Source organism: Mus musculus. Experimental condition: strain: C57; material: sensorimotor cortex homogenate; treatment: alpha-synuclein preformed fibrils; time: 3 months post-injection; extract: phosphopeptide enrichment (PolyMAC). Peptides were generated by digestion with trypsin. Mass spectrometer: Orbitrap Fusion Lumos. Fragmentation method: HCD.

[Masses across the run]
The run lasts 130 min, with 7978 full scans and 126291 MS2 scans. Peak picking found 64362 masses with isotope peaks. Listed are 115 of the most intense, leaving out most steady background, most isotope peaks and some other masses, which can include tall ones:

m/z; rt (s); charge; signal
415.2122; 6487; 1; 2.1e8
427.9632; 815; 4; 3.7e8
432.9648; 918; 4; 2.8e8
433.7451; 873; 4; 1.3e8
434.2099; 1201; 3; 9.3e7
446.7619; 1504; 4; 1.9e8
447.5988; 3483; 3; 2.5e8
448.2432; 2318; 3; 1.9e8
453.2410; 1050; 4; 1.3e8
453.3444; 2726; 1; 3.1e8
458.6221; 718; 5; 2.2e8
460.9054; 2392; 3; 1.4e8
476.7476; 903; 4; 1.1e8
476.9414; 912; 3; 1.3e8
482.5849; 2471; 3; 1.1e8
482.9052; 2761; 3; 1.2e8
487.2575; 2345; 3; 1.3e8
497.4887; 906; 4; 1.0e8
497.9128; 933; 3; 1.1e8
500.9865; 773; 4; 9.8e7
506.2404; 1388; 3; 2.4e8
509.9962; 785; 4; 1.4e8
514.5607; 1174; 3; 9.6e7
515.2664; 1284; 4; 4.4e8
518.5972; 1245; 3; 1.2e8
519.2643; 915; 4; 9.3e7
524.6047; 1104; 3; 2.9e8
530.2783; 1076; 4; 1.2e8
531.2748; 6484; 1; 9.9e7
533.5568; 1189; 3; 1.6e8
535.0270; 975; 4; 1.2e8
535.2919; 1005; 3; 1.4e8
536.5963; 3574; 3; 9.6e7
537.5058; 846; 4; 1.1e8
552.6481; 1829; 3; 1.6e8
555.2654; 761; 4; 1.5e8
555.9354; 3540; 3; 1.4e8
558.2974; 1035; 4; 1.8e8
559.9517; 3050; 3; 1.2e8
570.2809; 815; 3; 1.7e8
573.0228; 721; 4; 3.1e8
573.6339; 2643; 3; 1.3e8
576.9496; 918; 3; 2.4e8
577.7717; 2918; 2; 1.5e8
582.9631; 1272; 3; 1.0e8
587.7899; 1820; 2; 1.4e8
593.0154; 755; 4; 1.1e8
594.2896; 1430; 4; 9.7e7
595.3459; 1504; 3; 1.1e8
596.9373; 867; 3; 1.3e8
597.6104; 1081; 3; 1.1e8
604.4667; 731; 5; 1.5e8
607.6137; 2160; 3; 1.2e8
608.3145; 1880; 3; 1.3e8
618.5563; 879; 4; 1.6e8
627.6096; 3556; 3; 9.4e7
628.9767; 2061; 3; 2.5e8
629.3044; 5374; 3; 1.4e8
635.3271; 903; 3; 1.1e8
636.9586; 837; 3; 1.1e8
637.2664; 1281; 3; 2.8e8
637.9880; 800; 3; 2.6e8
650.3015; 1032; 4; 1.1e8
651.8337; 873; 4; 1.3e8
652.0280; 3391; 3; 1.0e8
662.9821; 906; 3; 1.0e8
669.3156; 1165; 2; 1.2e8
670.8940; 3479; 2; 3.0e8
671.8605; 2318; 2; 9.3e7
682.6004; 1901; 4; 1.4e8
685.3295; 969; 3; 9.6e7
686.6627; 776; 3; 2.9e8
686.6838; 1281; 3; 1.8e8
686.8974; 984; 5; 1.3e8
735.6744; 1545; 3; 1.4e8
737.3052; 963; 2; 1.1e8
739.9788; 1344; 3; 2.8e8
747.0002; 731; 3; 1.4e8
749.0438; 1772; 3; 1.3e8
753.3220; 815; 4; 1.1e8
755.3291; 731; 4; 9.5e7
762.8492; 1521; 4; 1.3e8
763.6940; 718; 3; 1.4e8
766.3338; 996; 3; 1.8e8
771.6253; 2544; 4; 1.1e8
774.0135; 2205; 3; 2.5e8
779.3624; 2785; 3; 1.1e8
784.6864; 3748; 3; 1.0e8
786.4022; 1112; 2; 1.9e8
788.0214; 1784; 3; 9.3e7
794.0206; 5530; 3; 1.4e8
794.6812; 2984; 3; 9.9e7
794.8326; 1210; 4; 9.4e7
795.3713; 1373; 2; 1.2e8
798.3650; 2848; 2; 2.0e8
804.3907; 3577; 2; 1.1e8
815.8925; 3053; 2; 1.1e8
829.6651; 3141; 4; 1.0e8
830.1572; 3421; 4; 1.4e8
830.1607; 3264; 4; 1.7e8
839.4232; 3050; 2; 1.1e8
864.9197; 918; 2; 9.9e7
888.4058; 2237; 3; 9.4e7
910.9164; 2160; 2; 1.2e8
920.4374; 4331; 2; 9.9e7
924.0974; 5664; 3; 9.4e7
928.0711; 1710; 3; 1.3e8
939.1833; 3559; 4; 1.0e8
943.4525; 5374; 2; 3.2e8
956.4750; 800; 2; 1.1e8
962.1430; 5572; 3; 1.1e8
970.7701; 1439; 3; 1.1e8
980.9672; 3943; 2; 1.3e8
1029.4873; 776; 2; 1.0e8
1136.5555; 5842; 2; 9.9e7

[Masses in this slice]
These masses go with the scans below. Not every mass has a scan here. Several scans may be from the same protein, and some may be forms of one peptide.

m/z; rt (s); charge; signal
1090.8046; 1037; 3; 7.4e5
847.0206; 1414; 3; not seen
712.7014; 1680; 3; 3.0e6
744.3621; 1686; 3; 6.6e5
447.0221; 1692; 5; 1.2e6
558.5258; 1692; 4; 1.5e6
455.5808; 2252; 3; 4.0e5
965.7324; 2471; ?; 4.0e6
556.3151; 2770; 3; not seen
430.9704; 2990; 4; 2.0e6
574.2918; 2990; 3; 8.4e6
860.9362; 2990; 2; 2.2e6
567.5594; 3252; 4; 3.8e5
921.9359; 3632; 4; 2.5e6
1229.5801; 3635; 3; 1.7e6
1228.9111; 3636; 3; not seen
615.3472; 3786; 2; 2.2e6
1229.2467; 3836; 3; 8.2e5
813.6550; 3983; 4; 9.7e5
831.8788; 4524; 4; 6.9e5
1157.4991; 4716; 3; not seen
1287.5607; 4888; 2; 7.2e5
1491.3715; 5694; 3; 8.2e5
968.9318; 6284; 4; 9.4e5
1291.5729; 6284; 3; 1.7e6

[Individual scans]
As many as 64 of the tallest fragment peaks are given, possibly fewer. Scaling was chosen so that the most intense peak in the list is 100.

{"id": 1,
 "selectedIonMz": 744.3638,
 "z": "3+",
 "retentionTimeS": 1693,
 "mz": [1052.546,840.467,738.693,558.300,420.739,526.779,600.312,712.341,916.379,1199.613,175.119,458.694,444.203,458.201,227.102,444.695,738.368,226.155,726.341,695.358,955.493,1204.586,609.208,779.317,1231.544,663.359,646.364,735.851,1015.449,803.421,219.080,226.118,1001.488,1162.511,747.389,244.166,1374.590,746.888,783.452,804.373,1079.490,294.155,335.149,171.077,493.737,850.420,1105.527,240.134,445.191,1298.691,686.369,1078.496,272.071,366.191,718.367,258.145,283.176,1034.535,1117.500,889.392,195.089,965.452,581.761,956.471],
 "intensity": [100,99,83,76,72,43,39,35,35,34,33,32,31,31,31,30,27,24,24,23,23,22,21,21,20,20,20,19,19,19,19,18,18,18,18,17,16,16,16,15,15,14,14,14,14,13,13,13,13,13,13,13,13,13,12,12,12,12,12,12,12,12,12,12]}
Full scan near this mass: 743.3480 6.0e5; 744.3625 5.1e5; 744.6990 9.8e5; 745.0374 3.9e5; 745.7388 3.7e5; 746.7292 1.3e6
Peak assignments: 175.119 is y1 +R; 558.300 is y5; 783.452 is y7 +PK; 840.467 is y8 +G; 420.739 is y8++; 955.493 is y9 +D; 1052.546 is y10 +P; 526.779 is y10++; 1199.613 is y11 +F; 600.312 is y11++; 1298.691 is y12 +V; 718.367 is y13++ +H; 746.888 is y14++ +G; 803.421 is y15++ +L; 1034.535 is y10-H2O; 272.071 is b2-NH3; 609.208 is b5-NH3; 779.317 is b7-NH3; 916.379 is b8-NH3; 458.201 is b8-H2O++; 458.694 is b8-NH3++; 1015.449 is b9-NH3; 1162.511 is b10-NH3; 581.761 is b10-NH3++; 1374.590 is b12-NH3; 738.368 is parent-H2O+++; 738.693 is parent-NH3+++; 195.089 is int GH; 226.155 is int PK; 283.176 is int GPK; 294.155 is int GHV; 747.389 is y14++ isotope
Proposed peptide: QC(+57.02)EAHLGHVFPDGPKPTGQR
Confidence: confident, 99%
Next best: none
From: Methionine-R-sulfoxide reductase B2, mitochondrial (Msrb2, Q78J03)

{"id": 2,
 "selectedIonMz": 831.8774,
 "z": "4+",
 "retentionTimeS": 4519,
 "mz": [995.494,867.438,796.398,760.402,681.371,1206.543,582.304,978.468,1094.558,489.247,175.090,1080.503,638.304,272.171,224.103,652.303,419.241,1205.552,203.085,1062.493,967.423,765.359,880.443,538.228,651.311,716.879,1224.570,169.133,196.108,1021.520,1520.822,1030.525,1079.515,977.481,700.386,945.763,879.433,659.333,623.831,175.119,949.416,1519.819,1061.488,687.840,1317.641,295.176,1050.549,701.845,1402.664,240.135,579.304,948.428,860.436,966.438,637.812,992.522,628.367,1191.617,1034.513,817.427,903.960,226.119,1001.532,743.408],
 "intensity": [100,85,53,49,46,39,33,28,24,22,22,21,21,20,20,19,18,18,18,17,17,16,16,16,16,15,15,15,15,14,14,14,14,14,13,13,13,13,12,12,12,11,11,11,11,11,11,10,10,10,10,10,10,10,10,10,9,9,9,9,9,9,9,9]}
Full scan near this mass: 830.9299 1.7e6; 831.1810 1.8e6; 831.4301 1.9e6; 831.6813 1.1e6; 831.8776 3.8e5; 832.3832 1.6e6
Peak assignments: 175.119 is y1 +R; 623.831 is y13++; 716.879 is y15++ +SV; 760.402 is y16++ +S; 860.436 is y18++ +SI; 903.960 is y19++ +S; 1079.515 is y22++ +PSS(+79.97); 978.468 is y29+++; 203.085 is b2 +MA; 1030.525 is y22-H3PO4++; 175.090 is a2
Proposed peptide: MAMGVSALTHS(+79.97)PSS(+79.97)SSISSVSSVASSVGGRPSR selected as M+1
Confidence: doubtful, 25%
Next best: MAMGVS(+79.97)ALTHSPSS(+79.97)SSISSVSSVASSVGGRPSR selected as M+1 [doubtful, 15%]; MAMGVSALTHS(+79.97)PS(+79.97)SSSISSVSSVASSVGGRPSR selected as M+1 [doubtful, 10%]; MAMGVS(+79.97)ALTHSPS(+79.97)SSSISSVSSVASSVGGRPSR selected as M+1 [doubtful, 5%]; something else [tentative, 45%]
Positional isomers that this scan does not fully resolve.
From: CAP-Gly domain-containing linker protein 2 (Clip2, Q9Z0H8), if the peptide is right

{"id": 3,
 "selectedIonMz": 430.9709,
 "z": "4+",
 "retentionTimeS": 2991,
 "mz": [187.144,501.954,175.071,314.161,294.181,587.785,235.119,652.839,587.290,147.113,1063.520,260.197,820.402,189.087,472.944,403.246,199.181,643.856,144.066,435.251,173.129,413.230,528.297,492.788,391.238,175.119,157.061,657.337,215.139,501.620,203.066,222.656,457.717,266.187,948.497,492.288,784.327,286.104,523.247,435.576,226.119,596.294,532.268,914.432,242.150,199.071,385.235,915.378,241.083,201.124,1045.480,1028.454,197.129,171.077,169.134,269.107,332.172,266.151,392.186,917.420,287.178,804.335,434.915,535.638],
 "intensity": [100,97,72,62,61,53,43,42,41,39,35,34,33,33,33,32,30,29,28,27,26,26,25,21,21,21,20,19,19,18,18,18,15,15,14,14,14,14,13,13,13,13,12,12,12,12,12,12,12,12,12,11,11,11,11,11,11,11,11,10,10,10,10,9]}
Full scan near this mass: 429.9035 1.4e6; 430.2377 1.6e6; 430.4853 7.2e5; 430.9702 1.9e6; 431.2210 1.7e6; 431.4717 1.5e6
Peak assignments: 147.113 is y1 +K; 260.197 is y2 +L; 391.238 is y3 +M; 528.297 is y4 +H; 657.337 is y5 +E; 820.402 is y6 +Y; 948.497 is y7 +K; 1063.520 is y8 +D; 532.268 is y8++; 596.294 is y9++ +Q; 652.839 is y10++ +L; 203.066 is b2 +DS; 587.290 is y9-H2O++; 587.785 is y9-NH3++; 286.104 is b3-H2O; 175.071 is a2
Proposed peptide: DSTLLQDKYEHMLK
Confidence: confident, 99%
Next best: none
From: CAP-Gly domain-containing linker protein 2 (Clip2, Q9Z0H8)

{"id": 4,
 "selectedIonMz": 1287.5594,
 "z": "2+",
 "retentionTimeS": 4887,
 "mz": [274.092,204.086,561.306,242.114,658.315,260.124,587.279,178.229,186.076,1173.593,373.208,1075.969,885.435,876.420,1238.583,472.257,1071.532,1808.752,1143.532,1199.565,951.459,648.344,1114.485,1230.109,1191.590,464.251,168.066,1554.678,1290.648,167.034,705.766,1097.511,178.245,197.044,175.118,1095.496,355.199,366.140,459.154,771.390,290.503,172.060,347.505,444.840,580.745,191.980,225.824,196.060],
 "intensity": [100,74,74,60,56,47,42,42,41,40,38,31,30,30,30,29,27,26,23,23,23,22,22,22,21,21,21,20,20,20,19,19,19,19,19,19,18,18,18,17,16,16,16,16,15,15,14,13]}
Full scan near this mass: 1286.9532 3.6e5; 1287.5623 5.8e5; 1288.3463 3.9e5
Peak assignments: 472.257 is y4; 587.279 is y5 +D; 658.315 is y6 +A; 771.390 is y7 +I; 885.435 is y8 +N; 1071.532 is y9 +W; 1199.565 is y10 +Q; 260.124 is b3 +TSA; 373.208 is b4 +L; 1554.678 is y13-H2O; 242.114 is b3-H2O; 355.199 is b4-H2O; 1238.583 is parent-H3PO4++
Proposed peptide: TSALLFSS(+79.97)DEEDQWNIADSHTK
Confidence: tentative, 45%
Next best: TSALLFS(+79.97)SDEEDQWNIADSHTK [tentative, 45%]
Positional isomers that this scan does not fully resolve.
From: WASH complex subunit 2 (Washc2, Q6PGL7)

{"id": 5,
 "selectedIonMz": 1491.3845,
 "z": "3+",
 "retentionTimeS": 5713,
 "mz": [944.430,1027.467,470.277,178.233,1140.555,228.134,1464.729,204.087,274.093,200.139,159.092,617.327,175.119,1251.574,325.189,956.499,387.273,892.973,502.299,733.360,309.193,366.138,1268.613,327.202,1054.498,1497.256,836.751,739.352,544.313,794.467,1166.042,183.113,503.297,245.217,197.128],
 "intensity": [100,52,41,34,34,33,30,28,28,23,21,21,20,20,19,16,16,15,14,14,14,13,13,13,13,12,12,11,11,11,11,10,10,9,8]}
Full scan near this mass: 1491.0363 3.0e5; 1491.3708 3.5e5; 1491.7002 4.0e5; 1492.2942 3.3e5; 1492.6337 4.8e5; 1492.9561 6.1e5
Peak assignments: 175.119 is y1 +R; 387.273 is y3 +IV; 502.299 is y4 +D; 617.327 is y5 +D; 944.430 is y8 +PDD; 1027.467 is y17++; 228.134 is b2 +QV; 327.202 is b3 +V; 1140.555 is y10-H3PO4; 1268.613 is y11-H3PO4; 1464.729 is y13-H3PO4; 309.193 is b3-H2O; 503.297 is b5-H2O; 200.139 is a2; 197.128 is int VP; 325.189 is int PNI; 470.277 is int PPFK
Proposed peptide: QVVPPFKPNISGEFGLDNFDSQFTNEPVQLT(+79.97)PDDDDIVR selected as M+2
Confidence: fairly confident, 90%
Next best: none
From: Protein kinase C iota type (Prkci, Q62074)

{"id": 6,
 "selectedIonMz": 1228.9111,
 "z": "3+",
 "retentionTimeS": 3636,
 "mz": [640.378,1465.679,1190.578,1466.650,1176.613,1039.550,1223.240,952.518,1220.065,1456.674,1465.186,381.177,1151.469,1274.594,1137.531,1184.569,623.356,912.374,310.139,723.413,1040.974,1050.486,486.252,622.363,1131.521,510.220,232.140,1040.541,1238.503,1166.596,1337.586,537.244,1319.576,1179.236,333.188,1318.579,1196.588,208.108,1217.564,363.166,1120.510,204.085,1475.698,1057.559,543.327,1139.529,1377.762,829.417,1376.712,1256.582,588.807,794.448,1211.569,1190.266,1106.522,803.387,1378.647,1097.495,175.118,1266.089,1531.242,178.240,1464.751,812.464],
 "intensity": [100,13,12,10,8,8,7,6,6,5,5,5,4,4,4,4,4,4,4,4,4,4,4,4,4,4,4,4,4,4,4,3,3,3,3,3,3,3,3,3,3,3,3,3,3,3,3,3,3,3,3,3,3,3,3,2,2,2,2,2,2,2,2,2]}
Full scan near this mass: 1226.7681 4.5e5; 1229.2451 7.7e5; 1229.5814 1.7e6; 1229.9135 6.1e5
Peak assignments: 175.118 is y1 +R; 232.140 is y2 +G; 333.188 is y3 +T; 543.327 is y5 +PL; 640.378 is y6 +P; 1050.486 is y10; 1137.531 is y11 +S; 1274.594 is y12 +H; 622.363 is y6-H2O; 623.356 is y6-NH3; 723.413 is y7-H3PO4; 803.387 is y7-H2O; 794.448 is y8-H3PO4; 952.518 is y10-H3PO4; 1039.550 is y11-H3PO4; 1120.510 is y11-NH3; 1176.613 is y12-H3PO4; 1256.582 is y12-H2O; 588.807 is y12-H3PO4++; 1376.712 is y14-H3PO4; 208.108 is b2-H2O; 310.139 is b3-NH3; 381.177 is b4-NH3; 510.220 is b5-NH3; 912.374 is b10-H2O; 1151.469 is b12-NH3; 1238.503 is b13-NH3; 1097.495 is b22-NH3++; 1266.089 is b25-NH3++; 1223.240 is parent-NH3+++
Proposed peptide: QPTAEGSGSDTHSVESLTAQNLSLHSGTAT(+79.97)PPLTGR
Confidence: leaning, 80%
Next best: QPTAEGSGSDTHSVESLTAQNLSLHSGT(+79.97)ATPPLTGR [doubtful, 10%]
Positional isomers that this scan does not fully resolve.
From: CAP-Gly domain-containing linker protein 2 (Clip2, Q9Z0H8)

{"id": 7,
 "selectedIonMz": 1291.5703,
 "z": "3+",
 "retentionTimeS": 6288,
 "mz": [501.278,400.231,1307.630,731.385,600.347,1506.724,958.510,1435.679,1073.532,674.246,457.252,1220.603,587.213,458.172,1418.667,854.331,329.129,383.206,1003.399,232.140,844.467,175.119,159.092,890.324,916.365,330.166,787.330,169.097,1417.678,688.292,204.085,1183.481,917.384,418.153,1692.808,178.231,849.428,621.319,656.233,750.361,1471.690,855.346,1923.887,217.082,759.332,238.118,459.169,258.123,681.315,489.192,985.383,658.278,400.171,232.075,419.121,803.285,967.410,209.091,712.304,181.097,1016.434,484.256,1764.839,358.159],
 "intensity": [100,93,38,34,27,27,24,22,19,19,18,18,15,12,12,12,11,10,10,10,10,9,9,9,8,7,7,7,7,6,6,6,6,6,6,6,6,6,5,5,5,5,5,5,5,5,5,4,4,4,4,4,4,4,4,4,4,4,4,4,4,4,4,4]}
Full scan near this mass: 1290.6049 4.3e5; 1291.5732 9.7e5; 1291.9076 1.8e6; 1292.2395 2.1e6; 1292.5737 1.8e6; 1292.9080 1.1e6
Peak assignments: 175.119 is y1 +R; 232.140 is y2 +G; 400.231 is y4 +PA; 501.278 is y5 +T; 600.347 is y6 +V; 731.385 is y7 +M; 844.467 is y8 +L; 958.510 is y9 +N; 1073.532 is y10 +D; 1220.603 is y11 +F; 1307.630 is y12 +S; 1435.679 is y13 +Q; 1506.724 is y14 +A; 1692.808 is y15 +W; 1923.887 is y17 +C(+57.02)A; 217.082 is b2 +TD; 330.166 is b3 +I; 658.278 is b6 +PAC(+57.02); 787.330 is b7 +E; 916.365 is b8 +E; 1003.399 is b9 +S; 383.206 is y4-NH3; 484.256 is y5-NH3; 1417.678 is y13-H2O; 1418.667 is y13-NH3; 985.383 is b9-H2O; 1183.481 is b11-H3PO4; 759.332 is a7; 169.097 is int PA; 232.075 is int AC(+57.02); 258.123 is int AW; 329.129 is int PAC(+57.02); 358.159 is int EEV; 418.153 is int C(+57.02)AW; 419.121 is int C(+57.02)EE; 458.172 is int PAC(+57.02)E; 489.192 is int C(+57.02)AWA; 587.213 is int PAC(+57.02)EE; 674.246 is int PAC(+57.02)EES; 159.092 is immonium W
Proposed peptide: TDIPAC(+57.02)EESPT(+79.97)PTLEEVC(+57.02)AWAQSFDNLMVTPAGR
Confidence: leaning, 80%
Next best: TDIPAC(+57.02)EESPTPT(+79.97)LEEVC(+57.02)AWAQSFDNLMVTPAGR [doubtful, 10%]; TDIPAC(+57.02)EES(+79.97)PTPTLEEVC(+57.02)AWAQSFDNLMVTPAGR [doubtful, 10%]
Positional isomers that this scan does not fully resolve.
From: Regulator of G-protein signaling 20 (Rgs20, Q9QZB1)

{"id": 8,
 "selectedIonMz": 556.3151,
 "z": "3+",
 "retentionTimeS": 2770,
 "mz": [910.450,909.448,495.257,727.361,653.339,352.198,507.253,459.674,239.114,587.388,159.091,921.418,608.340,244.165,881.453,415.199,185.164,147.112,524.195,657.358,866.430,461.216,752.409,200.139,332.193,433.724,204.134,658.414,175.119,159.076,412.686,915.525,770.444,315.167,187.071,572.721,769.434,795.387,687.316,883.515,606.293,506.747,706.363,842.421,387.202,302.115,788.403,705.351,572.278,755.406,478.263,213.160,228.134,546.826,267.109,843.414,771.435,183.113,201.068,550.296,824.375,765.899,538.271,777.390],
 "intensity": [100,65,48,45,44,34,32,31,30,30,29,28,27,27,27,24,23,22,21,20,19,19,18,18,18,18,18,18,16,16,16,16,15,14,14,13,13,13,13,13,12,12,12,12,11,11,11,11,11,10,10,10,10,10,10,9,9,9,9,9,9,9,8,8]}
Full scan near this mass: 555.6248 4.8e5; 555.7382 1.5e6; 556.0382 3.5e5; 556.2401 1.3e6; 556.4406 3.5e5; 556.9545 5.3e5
Peak assignments: 147.112 is y1 +K; 587.388 is y6; 915.525 is y9 +EQA; 239.114 is b2 +TH; 352.198 is b3 +L; 653.339 is b6 +PGF; 752.409 is b7 +V; 881.453 is b8 +E; 200.139 is y2-H2O
Proposed peptide: THLPGFVEQAGALKAK
Confidence: confident, 99%
Next best: none
From: Peroxiredoxin-5, mitochondrial (Prdx5, P99029)

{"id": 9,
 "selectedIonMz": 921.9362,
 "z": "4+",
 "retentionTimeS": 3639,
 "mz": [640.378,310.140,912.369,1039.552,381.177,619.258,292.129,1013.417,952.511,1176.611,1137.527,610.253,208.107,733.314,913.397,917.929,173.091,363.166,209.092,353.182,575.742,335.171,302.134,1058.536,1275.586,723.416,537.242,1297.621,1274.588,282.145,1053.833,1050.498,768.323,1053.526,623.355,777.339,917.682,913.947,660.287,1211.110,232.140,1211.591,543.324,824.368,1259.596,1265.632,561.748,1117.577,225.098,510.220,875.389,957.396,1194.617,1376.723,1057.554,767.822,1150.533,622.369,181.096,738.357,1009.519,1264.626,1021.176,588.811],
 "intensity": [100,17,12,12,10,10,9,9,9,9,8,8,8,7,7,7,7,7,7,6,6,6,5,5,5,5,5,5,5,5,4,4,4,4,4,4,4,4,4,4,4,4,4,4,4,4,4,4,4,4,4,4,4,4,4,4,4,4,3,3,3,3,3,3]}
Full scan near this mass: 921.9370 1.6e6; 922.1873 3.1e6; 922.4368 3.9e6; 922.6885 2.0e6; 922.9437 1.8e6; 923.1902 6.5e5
Peak assignments: 232.140 is y2 +GR; 543.324 is y5 +PLT; 640.378 is y6 +P; 1050.498 is y10; 1137.527 is y11 +S; 1274.588 is y12 +H; 622.369 is y6-H2O; 623.355 is y6-NH3; 723.416 is y7-H3PO4; 1039.552 is y11-H3PO4; 1176.611 is y12-H3PO4; 588.811 is y12-H3PO4++; 1376.723 is y14-H3PO4; 208.107 is b2-H2O; 209.092 is b2-NH3; 310.140 is b3-NH3; 381.177 is b4-NH3; 510.220 is b5-NH3; 912.369 is b10-H2O; 1013.417 is b11-H2O; 575.742 is b12-H2O++; 619.258 is b13-H2O++; 733.314 is b15-H2O++; 917.682 is parent-NH3++++; 173.091 is int TA; 225.098 is int HS; 302.134 is int TAE; 917.929 is parent-NH3++++ isotope; 1275.586 is y12 isotope
Proposed peptide: QPTAEGSGSDTHSVESLTAQNLSLHSGTAT(+79.97)PPLTGR
Confidence: tentative, 50%
Next best: QPTAEGSGSDTHSVESLTAQNLSLHSGT(+79.97)ATPPLTGR [doubtful, 5%]; something else [tentative, 45%]
Positional isomers that this scan does not fully resolve.
From: CAP-Gly domain-containing linker protein 2 (Clip2, Q9Z0H8), if the peptide is right

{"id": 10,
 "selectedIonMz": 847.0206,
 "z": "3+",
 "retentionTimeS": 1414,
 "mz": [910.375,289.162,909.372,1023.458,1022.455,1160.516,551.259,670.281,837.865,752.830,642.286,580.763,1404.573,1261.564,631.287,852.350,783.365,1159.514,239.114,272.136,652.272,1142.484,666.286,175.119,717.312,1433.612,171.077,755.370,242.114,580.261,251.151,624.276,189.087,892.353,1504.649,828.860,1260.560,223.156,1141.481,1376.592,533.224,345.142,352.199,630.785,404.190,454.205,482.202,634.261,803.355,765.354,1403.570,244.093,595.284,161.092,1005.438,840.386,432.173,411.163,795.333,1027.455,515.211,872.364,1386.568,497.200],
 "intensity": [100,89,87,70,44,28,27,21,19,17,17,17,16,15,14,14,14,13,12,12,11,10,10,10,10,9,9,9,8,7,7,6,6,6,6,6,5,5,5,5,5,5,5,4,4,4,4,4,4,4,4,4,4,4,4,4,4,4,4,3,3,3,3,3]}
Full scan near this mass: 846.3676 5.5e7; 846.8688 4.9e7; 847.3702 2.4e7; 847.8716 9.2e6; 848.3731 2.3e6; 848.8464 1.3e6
Peak assignments: 1022.455 is y8; 189.087 is b2 +ST; 432.173 is b5 +AGD; 533.224 is b6 +T; 670.281 is b7 +H; 783.365 is b8 +L; 840.386 is b9 +G; 1141.481 is b12 +GED; 1403.570 is b14 +FD; 1005.438 is y8-NH3; 171.077 is b2-H2O; 242.114 is b3-H2O; 515.211 is b6-H2O; 652.272 is b7-H2O; 765.354 is b8-H2O; 828.860 is b16-NH3++; 161.092 is a2; 642.286 is a7; 755.370 is a8
Proposed peptide: STAGDTHLGGEDFDNRMVS(+79.97)HLAE
Confidence: fairly confident, 90%
Next best: none
From: Heat shock-related 70 kDa protein 2 (Hspa2, P17156)

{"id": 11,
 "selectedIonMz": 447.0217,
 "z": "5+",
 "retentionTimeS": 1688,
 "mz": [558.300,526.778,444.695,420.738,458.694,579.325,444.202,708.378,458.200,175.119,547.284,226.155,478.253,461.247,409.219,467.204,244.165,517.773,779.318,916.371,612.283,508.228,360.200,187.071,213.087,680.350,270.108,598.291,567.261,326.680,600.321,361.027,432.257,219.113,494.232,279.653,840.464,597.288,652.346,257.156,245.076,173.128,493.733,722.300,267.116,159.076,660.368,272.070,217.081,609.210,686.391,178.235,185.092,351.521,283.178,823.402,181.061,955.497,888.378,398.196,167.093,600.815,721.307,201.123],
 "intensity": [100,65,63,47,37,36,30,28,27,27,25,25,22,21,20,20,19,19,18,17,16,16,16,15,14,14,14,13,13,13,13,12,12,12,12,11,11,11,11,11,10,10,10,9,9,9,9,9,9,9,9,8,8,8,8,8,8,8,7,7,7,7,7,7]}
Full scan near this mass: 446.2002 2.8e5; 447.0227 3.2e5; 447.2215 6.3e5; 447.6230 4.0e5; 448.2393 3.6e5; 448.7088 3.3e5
Same neutral mass as scan 1, in a different charge state and at about the same time. The peaks in common include scan 1's y1, y5, y8, y8++, y9 and y10++.
Peak assignments: 175.119 is y1 +R; 360.200 is y3 +GQ; 461.247 is y4 +T; 558.300 is y5 +P; 279.653 is y5++; 686.391 is y6 +K; 840.464 is y8 +GP; 420.738 is y8++; 955.497 is y9 +D; 478.253 is y9++; 526.778 is y10++ +P; 351.521 is y10+++; 467.204 is b8++; 517.773 is y10-H2O++; 272.070 is b2-NH3; 609.210 is b5-NH3; 721.307 is b6-H2O; 722.300 is b6-NH3; 779.318 is b7-NH3; 916.371 is b8-NH3; 458.200 is b8-H2O++; 458.694 is b8-NH3++; 508.228 is b9-NH3++; 159.076 is int TG; 185.092 is int PD-CO; 213.087 is int PD; 226.155 is int PK; 270.108 is int PDG; 283.178 is int GPK
Proposed peptide: QC(+57.02)EAHLGHVFPDGPKPTGQR
Confidence: confident, 99%
Next best: none
From: Methionine-R-sulfoxide reductase B2, mitochondrial (Msrb2, Q78J03)

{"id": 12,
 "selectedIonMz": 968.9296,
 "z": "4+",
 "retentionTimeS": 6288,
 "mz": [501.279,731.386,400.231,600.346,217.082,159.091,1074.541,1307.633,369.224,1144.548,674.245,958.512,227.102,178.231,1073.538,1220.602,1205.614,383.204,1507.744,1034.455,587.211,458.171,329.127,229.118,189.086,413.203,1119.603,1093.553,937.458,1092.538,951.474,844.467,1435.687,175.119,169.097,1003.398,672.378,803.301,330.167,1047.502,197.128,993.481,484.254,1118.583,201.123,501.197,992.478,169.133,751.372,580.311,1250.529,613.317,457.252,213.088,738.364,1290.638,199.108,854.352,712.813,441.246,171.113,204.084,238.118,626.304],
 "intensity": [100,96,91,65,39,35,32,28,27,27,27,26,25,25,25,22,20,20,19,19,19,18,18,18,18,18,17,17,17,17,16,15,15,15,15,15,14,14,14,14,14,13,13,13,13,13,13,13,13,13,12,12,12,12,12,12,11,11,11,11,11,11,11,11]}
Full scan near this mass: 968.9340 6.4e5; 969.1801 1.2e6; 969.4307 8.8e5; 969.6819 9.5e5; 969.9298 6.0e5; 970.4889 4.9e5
Peak assignments: 175.119 is y1 +R; 400.231 is y4 +PAG; 501.279 is y5 +T; 600.346 is y6 +V; 731.386 is y7 +M; 844.467 is y8 +L; 958.512 is y9 +N; 1073.538 is y10 +D; 1220.602 is y11 +F; 1307.633 is y12 +S; 1435.687 is y13 +Q; 217.082 is b2 +TD; 330.167 is b3 +I; 1003.398 is b9; 383.204 is y4-NH3; 484.254 is y5-NH3; 1290.638 is y12-NH3; 189.086 is a2; 169.097 is int PA; 171.113 is int PT-CO; 199.108 is int PT; 201.123 is int VT; 229.118 is int DI; 329.127 is int PAC(+57.02); 458.171 is int PAC(+57.02)E; 587.211 is int PAC(+57.02)EE; 674.245 is int PAC(+57.02)EES; 159.091 is immonium W; 1074.541 is y10 isotope
Proposed peptide: TDIPAC(+57.02)EESPT(+79.97)PTLEEVC(+57.02)AWAQSFDNLMVTPAGR
Confidence: tentative, 60%
Next best: TDIPAC(+57.02)EES(+79.97)PTPTLEEVC(+57.02)AWAQSFDNLMVTPAGR [doubtful, 15%]; TDIPAC(+57.02)EESPTPT(+79.97)LEEVC(+57.02)AWAQSFDNLMVTPAGR [doubtful, 15%]
Positional isomers that this scan does not fully resolve.
From: Regulator of G-protein signaling 20 (Rgs20, Q9QZB1)

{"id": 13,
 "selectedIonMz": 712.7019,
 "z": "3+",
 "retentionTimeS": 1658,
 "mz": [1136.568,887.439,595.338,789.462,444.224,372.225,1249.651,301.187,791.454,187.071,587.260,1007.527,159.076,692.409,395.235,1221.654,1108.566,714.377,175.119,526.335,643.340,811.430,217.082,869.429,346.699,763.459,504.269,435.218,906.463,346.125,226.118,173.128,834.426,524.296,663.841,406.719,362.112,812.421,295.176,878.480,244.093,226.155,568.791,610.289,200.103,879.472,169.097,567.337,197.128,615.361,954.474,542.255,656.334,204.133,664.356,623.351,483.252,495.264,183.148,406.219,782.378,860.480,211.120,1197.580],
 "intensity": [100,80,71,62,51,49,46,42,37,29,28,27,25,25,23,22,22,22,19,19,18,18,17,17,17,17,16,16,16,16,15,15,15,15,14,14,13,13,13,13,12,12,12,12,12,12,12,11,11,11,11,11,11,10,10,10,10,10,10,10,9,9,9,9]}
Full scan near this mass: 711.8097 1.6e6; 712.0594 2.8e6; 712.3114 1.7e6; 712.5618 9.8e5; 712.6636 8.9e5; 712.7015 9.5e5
Peak assignments: 204.133 is y2 +GK; 301.187 is y3 +P; 526.335 is y5 +PK; 887.439 is y8 +PPS(+79.97); 444.224 is y8++; 906.463 is y17++; 524.296 is b5; 595.338 is b6 +A; 346.699 is b7++ +P; 791.454 is b8 +V; 878.480 is b9 +S; 1007.527 is b10 +E; 504.269 is b10++; 1136.568 is b11 +E; 568.791 is b11++; 1249.651 is b12 +L; 692.409 is y7-H3PO4; 789.462 is y8-H3PO4; 869.429 is y8-H2O; 395.235 is y8-H3PO4++; 435.218 is y8-H2O++; 211.120 is b2-NH3; 860.480 is b9-H2O; 495.264 is b10-H2O++; 567.337 is a6; 763.459 is a8; 1221.654 is a12; 169.097 is int PA; 197.128 is int PV; 200.103 is int AQ; 217.082 is int SE; 226.155 is int PK; 346.125 is int SEE; 362.112 is int PPS(+79.97); 587.260 is int PPS(+79.97)PK
Proposed peptide: ARPAQAPVSEELPPS(+79.97)PKPGK
Confidence: confident, 99%
Next best: none
From: WASH complex subunit 2 (Washc2, Q6PGL7)

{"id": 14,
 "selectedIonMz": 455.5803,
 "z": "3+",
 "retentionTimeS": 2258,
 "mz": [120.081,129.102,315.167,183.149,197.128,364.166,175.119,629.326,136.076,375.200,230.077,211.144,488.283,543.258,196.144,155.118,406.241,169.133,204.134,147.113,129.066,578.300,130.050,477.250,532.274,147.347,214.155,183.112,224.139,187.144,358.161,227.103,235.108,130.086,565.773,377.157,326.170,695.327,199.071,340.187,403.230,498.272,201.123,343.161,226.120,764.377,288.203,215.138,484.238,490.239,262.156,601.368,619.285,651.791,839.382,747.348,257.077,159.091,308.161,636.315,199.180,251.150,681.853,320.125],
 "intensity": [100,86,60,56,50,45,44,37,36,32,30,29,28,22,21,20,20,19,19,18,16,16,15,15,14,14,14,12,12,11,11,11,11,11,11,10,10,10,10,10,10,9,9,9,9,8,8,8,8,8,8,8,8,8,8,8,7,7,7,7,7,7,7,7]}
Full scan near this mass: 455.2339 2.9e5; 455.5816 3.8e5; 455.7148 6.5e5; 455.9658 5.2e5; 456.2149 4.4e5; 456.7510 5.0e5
Peak assignments: 175.119 is y1 +R; 375.200 is y3 +AE; 488.283 is y4 +L; 601.368 is y5 +L; 636.315 is b5; 764.377 is b6 +Q; 377.157 is b3-NH3; 490.239 is b4-NH3; 619.285 is b5-NH3; 747.348 is b6-NH3
Proposed peptide: QQHIEQLLAER
Confidence: leaning, 75%
Next best: something else [doubtful, 25%]
From: CAP-Gly domain-containing linker protein 2 (Clip2, Q9Z0H8) (or a close relative), if the peptide is right

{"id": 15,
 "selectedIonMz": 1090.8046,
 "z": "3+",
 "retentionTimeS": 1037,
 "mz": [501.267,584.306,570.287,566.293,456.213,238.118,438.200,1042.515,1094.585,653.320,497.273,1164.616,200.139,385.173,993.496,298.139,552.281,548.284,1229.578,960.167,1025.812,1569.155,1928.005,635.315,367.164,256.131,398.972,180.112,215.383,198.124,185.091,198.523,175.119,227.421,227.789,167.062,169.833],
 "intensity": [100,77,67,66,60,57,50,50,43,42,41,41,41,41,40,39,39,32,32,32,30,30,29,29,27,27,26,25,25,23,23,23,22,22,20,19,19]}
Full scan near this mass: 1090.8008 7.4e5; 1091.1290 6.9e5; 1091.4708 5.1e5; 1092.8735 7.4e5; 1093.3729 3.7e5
Peak assignments: -
Proposed peptide: no peptide assigned

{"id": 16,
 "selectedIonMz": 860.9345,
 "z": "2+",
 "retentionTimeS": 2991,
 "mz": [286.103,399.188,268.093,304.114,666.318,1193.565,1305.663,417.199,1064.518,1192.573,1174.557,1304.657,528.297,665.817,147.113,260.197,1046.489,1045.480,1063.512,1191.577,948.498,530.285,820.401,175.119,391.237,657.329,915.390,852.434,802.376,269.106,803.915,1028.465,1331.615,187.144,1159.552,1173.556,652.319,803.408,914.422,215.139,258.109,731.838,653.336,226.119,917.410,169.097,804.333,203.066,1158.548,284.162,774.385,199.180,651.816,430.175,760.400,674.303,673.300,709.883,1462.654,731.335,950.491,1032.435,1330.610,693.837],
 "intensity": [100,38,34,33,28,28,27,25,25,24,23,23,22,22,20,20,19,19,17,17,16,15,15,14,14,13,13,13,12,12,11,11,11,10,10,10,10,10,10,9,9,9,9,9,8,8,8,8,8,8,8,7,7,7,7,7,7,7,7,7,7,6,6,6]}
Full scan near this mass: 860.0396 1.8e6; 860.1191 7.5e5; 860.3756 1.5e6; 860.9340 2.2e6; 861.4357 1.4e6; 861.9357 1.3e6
The same neutral mass as scan 3, at another charge and at about the same time. Recurring here: scan 3's y1, y2, y3, y4, y5, y6, y7 and y8.
Peak assignments: 147.113 is y1 +K; 260.197 is y2 +L; 391.237 is y3 +M; 528.297 is y4 +H; 657.329 is y5 +E; 820.401 is y6 +Y; 948.498 is y7 +K; 1063.512 is y8 +D; 1191.577 is y9 +Q; 1304.657 is y10 +L; 803.408 is y13++ +STL; 203.066 is b2 +DS; 304.114 is b3 +T; 417.199 is b4 +L; 530.285 is b5 +L; 1064.518 is b9; 1193.565 is b10 +E; 1330.610 is b11 +H; 665.817 is b11++; 731.335 is b12++ +M; 802.376 is y6-H2O; 1046.489 is y8-NH3; 1173.556 is y9-H2O; 1174.557 is y9-NH3; 286.103 is b3-H2O; 399.188 is b4-H2O; 852.434 is parent-NH3++; 187.144 is int TL-CO; 215.139 is int TL; 269.106 is int HM; 666.318 is b11++ isotope; 731.838 is b12++ isotope; 803.915 is y13++ isotope; 1192.573 is y9 isotope; 1305.663 is y10 isotope
Proposed peptide: DSTLLQDKYEHMLK
Confidence: confident, 99%
Next best: none
From: CAP-Gly domain-containing linker protein 2 (Clip2, Q9Z0H8)

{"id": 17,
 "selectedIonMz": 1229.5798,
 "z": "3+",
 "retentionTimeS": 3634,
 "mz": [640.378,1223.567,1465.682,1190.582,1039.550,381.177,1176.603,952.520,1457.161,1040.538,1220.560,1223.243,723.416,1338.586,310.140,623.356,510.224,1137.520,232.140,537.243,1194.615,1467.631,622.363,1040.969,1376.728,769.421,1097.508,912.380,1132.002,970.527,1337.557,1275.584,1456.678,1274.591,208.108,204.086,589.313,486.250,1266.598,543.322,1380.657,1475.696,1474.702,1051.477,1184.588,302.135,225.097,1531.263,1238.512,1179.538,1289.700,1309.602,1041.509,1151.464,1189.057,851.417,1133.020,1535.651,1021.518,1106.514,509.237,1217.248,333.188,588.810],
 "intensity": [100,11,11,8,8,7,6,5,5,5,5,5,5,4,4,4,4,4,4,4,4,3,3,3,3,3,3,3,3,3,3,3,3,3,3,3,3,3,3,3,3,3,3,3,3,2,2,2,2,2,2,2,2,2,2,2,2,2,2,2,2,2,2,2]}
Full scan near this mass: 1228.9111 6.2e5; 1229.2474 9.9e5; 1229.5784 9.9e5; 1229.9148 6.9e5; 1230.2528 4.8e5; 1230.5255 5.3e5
Peak assignments: 232.140 is y2 +GR; 333.188 is y3 +T; 543.322 is y5 +PL; 640.378 is y6 +P; 1137.520 is y11; 1274.591 is y12 +H; 1474.702 is y14 +SL; 851.417 is y16++ +NL; 622.363 is y6-H2O; 623.356 is y6-NH3; 723.416 is y7-H3PO4; 952.520 is y10-H3PO4; 1039.550 is y11-H3PO4; 1176.603 is y12-H3PO4; 588.810 is y12-H3PO4++; 1289.700 is y13-H3PO4; 1376.728 is y14-H3PO4; 1456.678 is y14-H2O; 208.108 is b2-H2O; 310.140 is b3-NH3; 381.177 is b4-NH3; 509.237 is b5-H2O; 510.224 is b5-NH3; 912.380 is b10-H2O; 1151.464 is b12-NH3; 1337.557 is b14-NH3; 1097.508 is b22-NH3++; 1309.602 is b26-NH3++; 1223.243 is parent-NH3+++; 225.097 is int HS; 302.135 is int TAE; 589.313 is y12-H3PO4++ isotope; 1223.567 is parent-NH3+++ isotope; 1275.584 is y12 isotope; 1475.696 is y14 isotope
Proposed peptide: QPTAEGSGSDTHSVESLTAQNLSLHSGTAT(+79.97)PPLTGR selected as M+2
Confidence: leaning, 75%
Next best: QPTAEGSGSDTHSVESLTAQNLSLHS(+79.97)GTATPPLTGR selected as M+2 [doubtful, 10%]; something else [doubtful, 15%]
Positional isomers that this scan does not fully resolve.
From: CAP-Gly domain-containing linker protein 2 (Clip2, Q9Z0H8)

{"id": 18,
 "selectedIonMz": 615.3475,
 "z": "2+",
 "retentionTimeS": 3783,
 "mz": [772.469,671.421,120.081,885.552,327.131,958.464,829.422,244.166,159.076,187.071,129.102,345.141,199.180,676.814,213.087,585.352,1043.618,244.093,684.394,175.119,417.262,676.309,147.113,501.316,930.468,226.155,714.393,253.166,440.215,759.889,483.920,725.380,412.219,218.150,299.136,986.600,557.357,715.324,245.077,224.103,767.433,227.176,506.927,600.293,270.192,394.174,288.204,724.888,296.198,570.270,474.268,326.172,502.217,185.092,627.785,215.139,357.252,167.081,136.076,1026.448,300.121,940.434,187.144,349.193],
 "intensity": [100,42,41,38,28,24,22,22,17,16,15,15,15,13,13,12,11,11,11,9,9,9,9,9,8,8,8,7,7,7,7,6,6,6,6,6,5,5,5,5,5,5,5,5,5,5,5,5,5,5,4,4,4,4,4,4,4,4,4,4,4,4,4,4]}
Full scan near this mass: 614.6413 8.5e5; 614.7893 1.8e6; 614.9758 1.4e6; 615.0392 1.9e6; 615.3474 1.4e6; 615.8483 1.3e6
Peak assignments: 175.119 is y1 +R; 288.204 is y2 +L; 501.316 is y4 +NV; 671.421 is y6 +GL; 772.469 is y7 +T; 885.552 is y8 +I; 986.600 is y9 +T; 1043.618 is y10 +G; 187.071 is b2 +DA; 244.093 is b3 +G; 345.141 is b4 +T; 270.192 is y2-H2O; 327.131 is b4-H2O; 440.215 is b5-H2O; 159.076 is a2; 187.144 is int TI-CO; 215.139 is int TI
Proposed peptide: DAGTITGLNVLR
Confidence: confident, 99%
Next best: none
From: Heat shock-related 70 kDa protein 2 (Hspa2, P17156)

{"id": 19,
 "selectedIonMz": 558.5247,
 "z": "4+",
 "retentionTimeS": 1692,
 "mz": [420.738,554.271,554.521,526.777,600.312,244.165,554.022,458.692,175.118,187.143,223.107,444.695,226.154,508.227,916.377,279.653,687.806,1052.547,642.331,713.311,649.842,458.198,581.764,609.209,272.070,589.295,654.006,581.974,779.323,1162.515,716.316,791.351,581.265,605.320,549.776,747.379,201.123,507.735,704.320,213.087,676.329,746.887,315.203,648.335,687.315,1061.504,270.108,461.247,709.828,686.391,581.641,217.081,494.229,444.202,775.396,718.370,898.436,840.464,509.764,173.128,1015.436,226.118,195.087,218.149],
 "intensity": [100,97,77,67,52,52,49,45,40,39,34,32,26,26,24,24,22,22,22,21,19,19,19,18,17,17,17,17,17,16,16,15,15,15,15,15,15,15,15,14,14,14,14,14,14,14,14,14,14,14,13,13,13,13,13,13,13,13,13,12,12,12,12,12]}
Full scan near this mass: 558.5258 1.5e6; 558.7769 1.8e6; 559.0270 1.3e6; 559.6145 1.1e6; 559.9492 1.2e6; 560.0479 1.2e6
Same neutral mass as scan 1, at another charge and at about the same time. Recurring here: that scan's y1, y8, y8++, y10, y10++, y11++, y13++ and y14++.
Peak assignments: 175.118 is y1 +R; 461.247 is y4 +TGQ; 279.653 is y5++ +P; 686.391 is y6 +K; 840.464 is y8 +GP; 420.738 is y8++; 1052.547 is y10 +PD; 526.777 is y10++; 600.312 is y11++ +F; 649.842 is y12++ +V; 718.370 is y13++ +H; 746.887 is y14++ +G; 581.641 is y16+++ +HL; 605.320 is y17+++ +A; 648.335 is y18+++ +E; 272.070 is b2-NH3; 609.209 is b5-NH3; 916.377 is b8-NH3; 458.198 is b8-H2O++; 458.692 is b8-NH3++; 1015.436 is b9-NH3; 507.735 is b9-H2O++; 508.227 is b9-NH3++; 1162.515 is b10-NH3; 581.265 is b10-H2O++; 581.764 is b10-NH3++; 716.316 is b13-NH3++; 554.022 is parent-H2O++++; 554.271 is parent-NH3++++; 195.087 is int GH; 213.087 is int PD; 226.154 is int PK; 270.108 is int PDG; 554.521 is parent-NH3++++ isotope; 581.974 is y16+++ isotope
Proposed peptide: QC(+57.02)EAHLGHVFPDGPKPTGQR
Confidence: confident, 99%
Next best: none
From: Methionine-R-sulfoxide reductase B2, mitochondrial (Msrb2, Q78J03)

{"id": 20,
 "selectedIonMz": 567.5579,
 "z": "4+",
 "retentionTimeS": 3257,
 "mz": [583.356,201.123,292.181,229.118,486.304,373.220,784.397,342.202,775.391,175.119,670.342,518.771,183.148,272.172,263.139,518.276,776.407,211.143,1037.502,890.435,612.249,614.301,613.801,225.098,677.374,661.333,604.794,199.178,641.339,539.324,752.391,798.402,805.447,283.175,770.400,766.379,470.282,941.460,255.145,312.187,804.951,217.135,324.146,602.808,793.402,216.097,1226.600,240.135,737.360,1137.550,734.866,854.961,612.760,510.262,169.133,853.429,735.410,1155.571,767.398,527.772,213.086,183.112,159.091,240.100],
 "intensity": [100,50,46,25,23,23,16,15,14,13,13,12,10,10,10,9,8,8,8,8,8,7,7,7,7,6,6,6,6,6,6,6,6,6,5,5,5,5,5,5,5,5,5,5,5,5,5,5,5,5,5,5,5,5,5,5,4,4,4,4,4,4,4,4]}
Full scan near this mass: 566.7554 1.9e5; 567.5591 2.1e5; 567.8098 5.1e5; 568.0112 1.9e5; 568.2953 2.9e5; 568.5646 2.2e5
Peak assignments: 175.119 is y1 +R; 272.172 is y2 +P; 373.220 is y3 +T; 486.304 is y4 +L; 583.356 is y5 +P; 292.181 is y5++; 735.410 is y13++; 229.118 is b2 +DL; 342.202 is b3 +L; 670.342 is b6 +AEQ; 798.402 is b7 +Q; 793.402 is b14++; 255.145 is y2-NH3; 283.175 is y5-H2O++; 854.961 is y15-NH3++; 784.397 is b14-H2O++; 201.123 is a2; 770.400 is a7; 183.148 is int PL-CO; 211.143 is int PL
Proposed peptide: DLLAEQQPHHLTTTVPLTPR
Confidence: confident, 99%
Next best: none
From: Endonuclease/exonuclease/phosphatase family domain-containing protein 1 (Eepd1, Q3TGW2)

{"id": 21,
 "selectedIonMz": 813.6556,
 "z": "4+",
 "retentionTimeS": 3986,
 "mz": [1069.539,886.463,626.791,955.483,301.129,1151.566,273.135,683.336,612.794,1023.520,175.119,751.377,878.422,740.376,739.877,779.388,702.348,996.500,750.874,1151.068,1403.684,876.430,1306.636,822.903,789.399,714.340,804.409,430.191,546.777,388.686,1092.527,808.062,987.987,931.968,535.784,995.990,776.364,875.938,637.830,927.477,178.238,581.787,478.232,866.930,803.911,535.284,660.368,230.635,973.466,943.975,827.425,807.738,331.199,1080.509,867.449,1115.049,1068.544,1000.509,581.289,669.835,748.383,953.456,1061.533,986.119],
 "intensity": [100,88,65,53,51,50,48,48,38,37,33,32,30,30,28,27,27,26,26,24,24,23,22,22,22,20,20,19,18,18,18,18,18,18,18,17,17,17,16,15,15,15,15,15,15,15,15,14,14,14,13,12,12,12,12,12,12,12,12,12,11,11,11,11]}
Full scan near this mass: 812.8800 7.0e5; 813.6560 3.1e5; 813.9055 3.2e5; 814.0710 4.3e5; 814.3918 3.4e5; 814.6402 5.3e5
Peak assignments: 175.119 is y1 +R; 660.368 is y6; 789.399 is y7 +E; 886.463 is y8 +P; 1023.520 is y9 +H; 1306.636 is y12 +PAD; 1403.684 is y13 +P; 702.348 is y13++; 750.874 is y14++ +P; 779.388 is y15++ +G; 822.903 is y16++ +S; 943.975 is y18++ +LQ(+0.98); 1000.509 is y19++ +L; 1080.509 is y20++ +C(+57.02); 714.340 is b6; 827.425 is b7 +L; 955.483 is b8 +Q; 1092.527 is b9 +H; 546.777 is b9++; 626.791 is b10++ +C(+57.02); 683.336 is b11++ +L; 739.877 is b12++ +L; 876.430 is b15++ +Q(+0.98)SG; 973.466 is b17++ +PP; 1115.049 is b20++ +PAD; 878.422 is y17-H2O++; 478.232 is int PPPAD; 740.376 is b12++ isotope; 751.377 is y14++ isotope
Proposed peptide: RGEIEELQHC(+57.02)LLQ(+0.98)SGPPPADHPEAAETLR
Confidence: leaning, 65%
Next best: RGEIEELQHC(+57.02)LLQSGPPPADHPEAAETLR selected as M+1 [doubtful, 35%]
Either deamidation, or the instrument picked a heavier isotope.
From: CAP-Gly domain-containing linker protein 2 (Clip2, Q9Z0H8)

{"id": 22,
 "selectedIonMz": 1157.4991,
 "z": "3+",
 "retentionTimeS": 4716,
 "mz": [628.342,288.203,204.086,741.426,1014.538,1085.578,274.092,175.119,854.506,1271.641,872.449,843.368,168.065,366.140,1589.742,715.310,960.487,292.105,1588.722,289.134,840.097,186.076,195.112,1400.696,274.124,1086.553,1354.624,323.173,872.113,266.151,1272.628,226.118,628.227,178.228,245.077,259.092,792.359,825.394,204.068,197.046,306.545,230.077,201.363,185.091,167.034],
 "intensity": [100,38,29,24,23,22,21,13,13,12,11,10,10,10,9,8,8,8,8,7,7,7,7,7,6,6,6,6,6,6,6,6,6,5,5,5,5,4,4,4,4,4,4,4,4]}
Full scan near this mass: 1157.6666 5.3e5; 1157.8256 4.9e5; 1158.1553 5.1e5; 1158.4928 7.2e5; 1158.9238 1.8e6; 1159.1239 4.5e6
Peak assignments: -
Proposed peptide: not identified

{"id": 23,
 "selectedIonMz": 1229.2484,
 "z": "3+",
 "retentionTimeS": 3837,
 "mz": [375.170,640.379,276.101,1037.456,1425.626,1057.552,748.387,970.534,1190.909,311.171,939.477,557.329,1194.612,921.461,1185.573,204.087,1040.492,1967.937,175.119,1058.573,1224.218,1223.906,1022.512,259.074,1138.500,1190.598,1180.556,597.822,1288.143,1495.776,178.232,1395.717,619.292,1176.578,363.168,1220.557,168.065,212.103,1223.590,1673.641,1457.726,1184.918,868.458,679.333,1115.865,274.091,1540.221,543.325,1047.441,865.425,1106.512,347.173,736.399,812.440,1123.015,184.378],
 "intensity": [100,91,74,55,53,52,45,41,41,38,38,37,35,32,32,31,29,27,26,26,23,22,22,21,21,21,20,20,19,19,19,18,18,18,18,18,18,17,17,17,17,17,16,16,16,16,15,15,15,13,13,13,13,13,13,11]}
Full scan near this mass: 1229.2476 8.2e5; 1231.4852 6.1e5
Peak assignments: 175.119 is y1 +R; 543.325 is y5; 640.379 is y6 +P; 970.534 is y10; 1057.552 is y11 +S; 1194.612 is y12 +H; 597.822 is y12++; 1395.717 is y27++
Proposed peptide: QPTAEGS(+79.97)GSDTHSVESLTAQNLSLHSGTATPPLTGR selected as M+1
Confidence: doubtful, 15%
Next best: QPT(+79.97)AEGSGSDTHSVESLTAQNLSLHSGTATPPLTGR selected as M+1 [doubtful, 15%]; QPTAEGSGS(+79.97)DTHSVESLTAQNLSLHSGTATPPLTGR selected as M+1 [doubtful, 10%]; QPTAEGSGSDTHSVESLTAQNLS(+79.97)LHSGTATPPLTGR selected as M+1 [doubtful, 5%]; something else [tentative, 55%]
Positional isomers that this scan does not fully resolve.
From: CAP-Gly domain-containing linker protein 2 (Clip2, Q9Z0H8), if the peptide is right

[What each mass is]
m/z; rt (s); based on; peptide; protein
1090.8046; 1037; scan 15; unassigned; -
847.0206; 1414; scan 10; STAGDTHLGGEDFDNRMVS(+79.97)HLAE; Hspa2
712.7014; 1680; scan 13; ARPAQAPVSEELPPS(+79.97)PKPGK; Washc2
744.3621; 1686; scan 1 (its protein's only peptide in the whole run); QC(+57.02)EAHLGHVFPDGPKPTGQR; Msrb2 (rests on one peptide)
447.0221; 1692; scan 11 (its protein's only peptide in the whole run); QC(+57.02)EAHLGHVFPDGPKPTGQR; Msrb2 (rests on one peptide)
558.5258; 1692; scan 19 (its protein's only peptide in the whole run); QC(+57.02)EAHLGHVFPDGPKPTGQR; Msrb2 (rests on one peptide)
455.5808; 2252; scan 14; QQHIEQLLAER (uncertain); Clip2 (or a close relative), if the peptide is right
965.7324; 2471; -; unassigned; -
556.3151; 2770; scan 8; THLPGFVEQAGALKAK; Prdx5
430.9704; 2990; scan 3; DSTLLQDKYEHMLK; Clip2
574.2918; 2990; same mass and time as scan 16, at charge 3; DSTLLQDKYEHMLK; Clip2
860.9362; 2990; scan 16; DSTLLQDKYEHMLK; Clip2
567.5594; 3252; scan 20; DLLAEQQPHHLTTTVPLTPR; Eepd1
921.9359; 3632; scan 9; QPTAEGSGSDTHSVESLTAQNLSLHSGTAT(+79.97)PPLTGR (uncertain); Clip2, if the peptide is right
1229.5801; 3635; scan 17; QPTAEGSGSDTHSVESLTAQNLSLHSGTAT(+79.97)PPLTGR selected as M+2 (site uncertain); Clip2
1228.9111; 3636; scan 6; QPTAEGSGSDTHSVESLTAQNLSLHSGTAT(+79.97)PPLTGR (site uncertain); Clip2
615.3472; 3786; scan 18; DAGTITGLNVLR; Hspa2
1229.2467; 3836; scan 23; QPTAEGS(+79.97)GSDTHSVESLTAQNLSLHSGTATPPLTGR selected as M+1 (only a guess); Clip2, if the peptide is right
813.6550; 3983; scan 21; RGEIEELQHC(+57.02)LLQ(+0.98)SGPPPADHPEAAETLR (uncertain); Clip2
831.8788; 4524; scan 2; MAMGVSALTHS(+79.97)PSS(+79.97)SSISSVSSVASSVGGRPSR selected as M+1 (only a guess); Clip2, if the peptide is right
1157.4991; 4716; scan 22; unassigned; -
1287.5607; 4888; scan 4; TSALLFSS(+79.97)DEEDQWNIADSHTK (site uncertain); Washc2
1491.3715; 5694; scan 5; QVVPPFKPNISGEFGLDNFDSQFTNEPVQLT(+79.97)PDDDDIVR selected as M+2; Prkci
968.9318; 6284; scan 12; TDIPAC(+57.02)EESPT(+79.97)PTLEEVC(+57.02)AWAQSFDNLMVTPAGR (site uncertain); Rgs20
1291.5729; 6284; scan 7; TDIPAC(+57.02)EESPT(+79.97)PTLEEVC(+57.02)AWAQSFDNLMVTPAGR (site uncertain); Rgs20

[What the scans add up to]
- Scans 3, 6, 16, 17 and 21: 3 peptides of CAP-Gly domain-containing linker protein 2 (Clip2, Q9Z0H8). These scans cover residues 149-184, 517-545 and 560-573 of its 1047 residues. Scans 2, 9, 14 and 23 may belong here too.
- Scans 4 and 13: 2 peptides of WASH complex subunit 2 (Washc2, Q6PGL7). These scans cover residues 374-393 and 607-628 of its 1334 residues.
- Scans 10 and 18: 2 peptides of Heat shock-related 70 kDa protein 2 (Hspa2, P17156). These scans cover residues 161-172 and 224-246 of its 633 residues.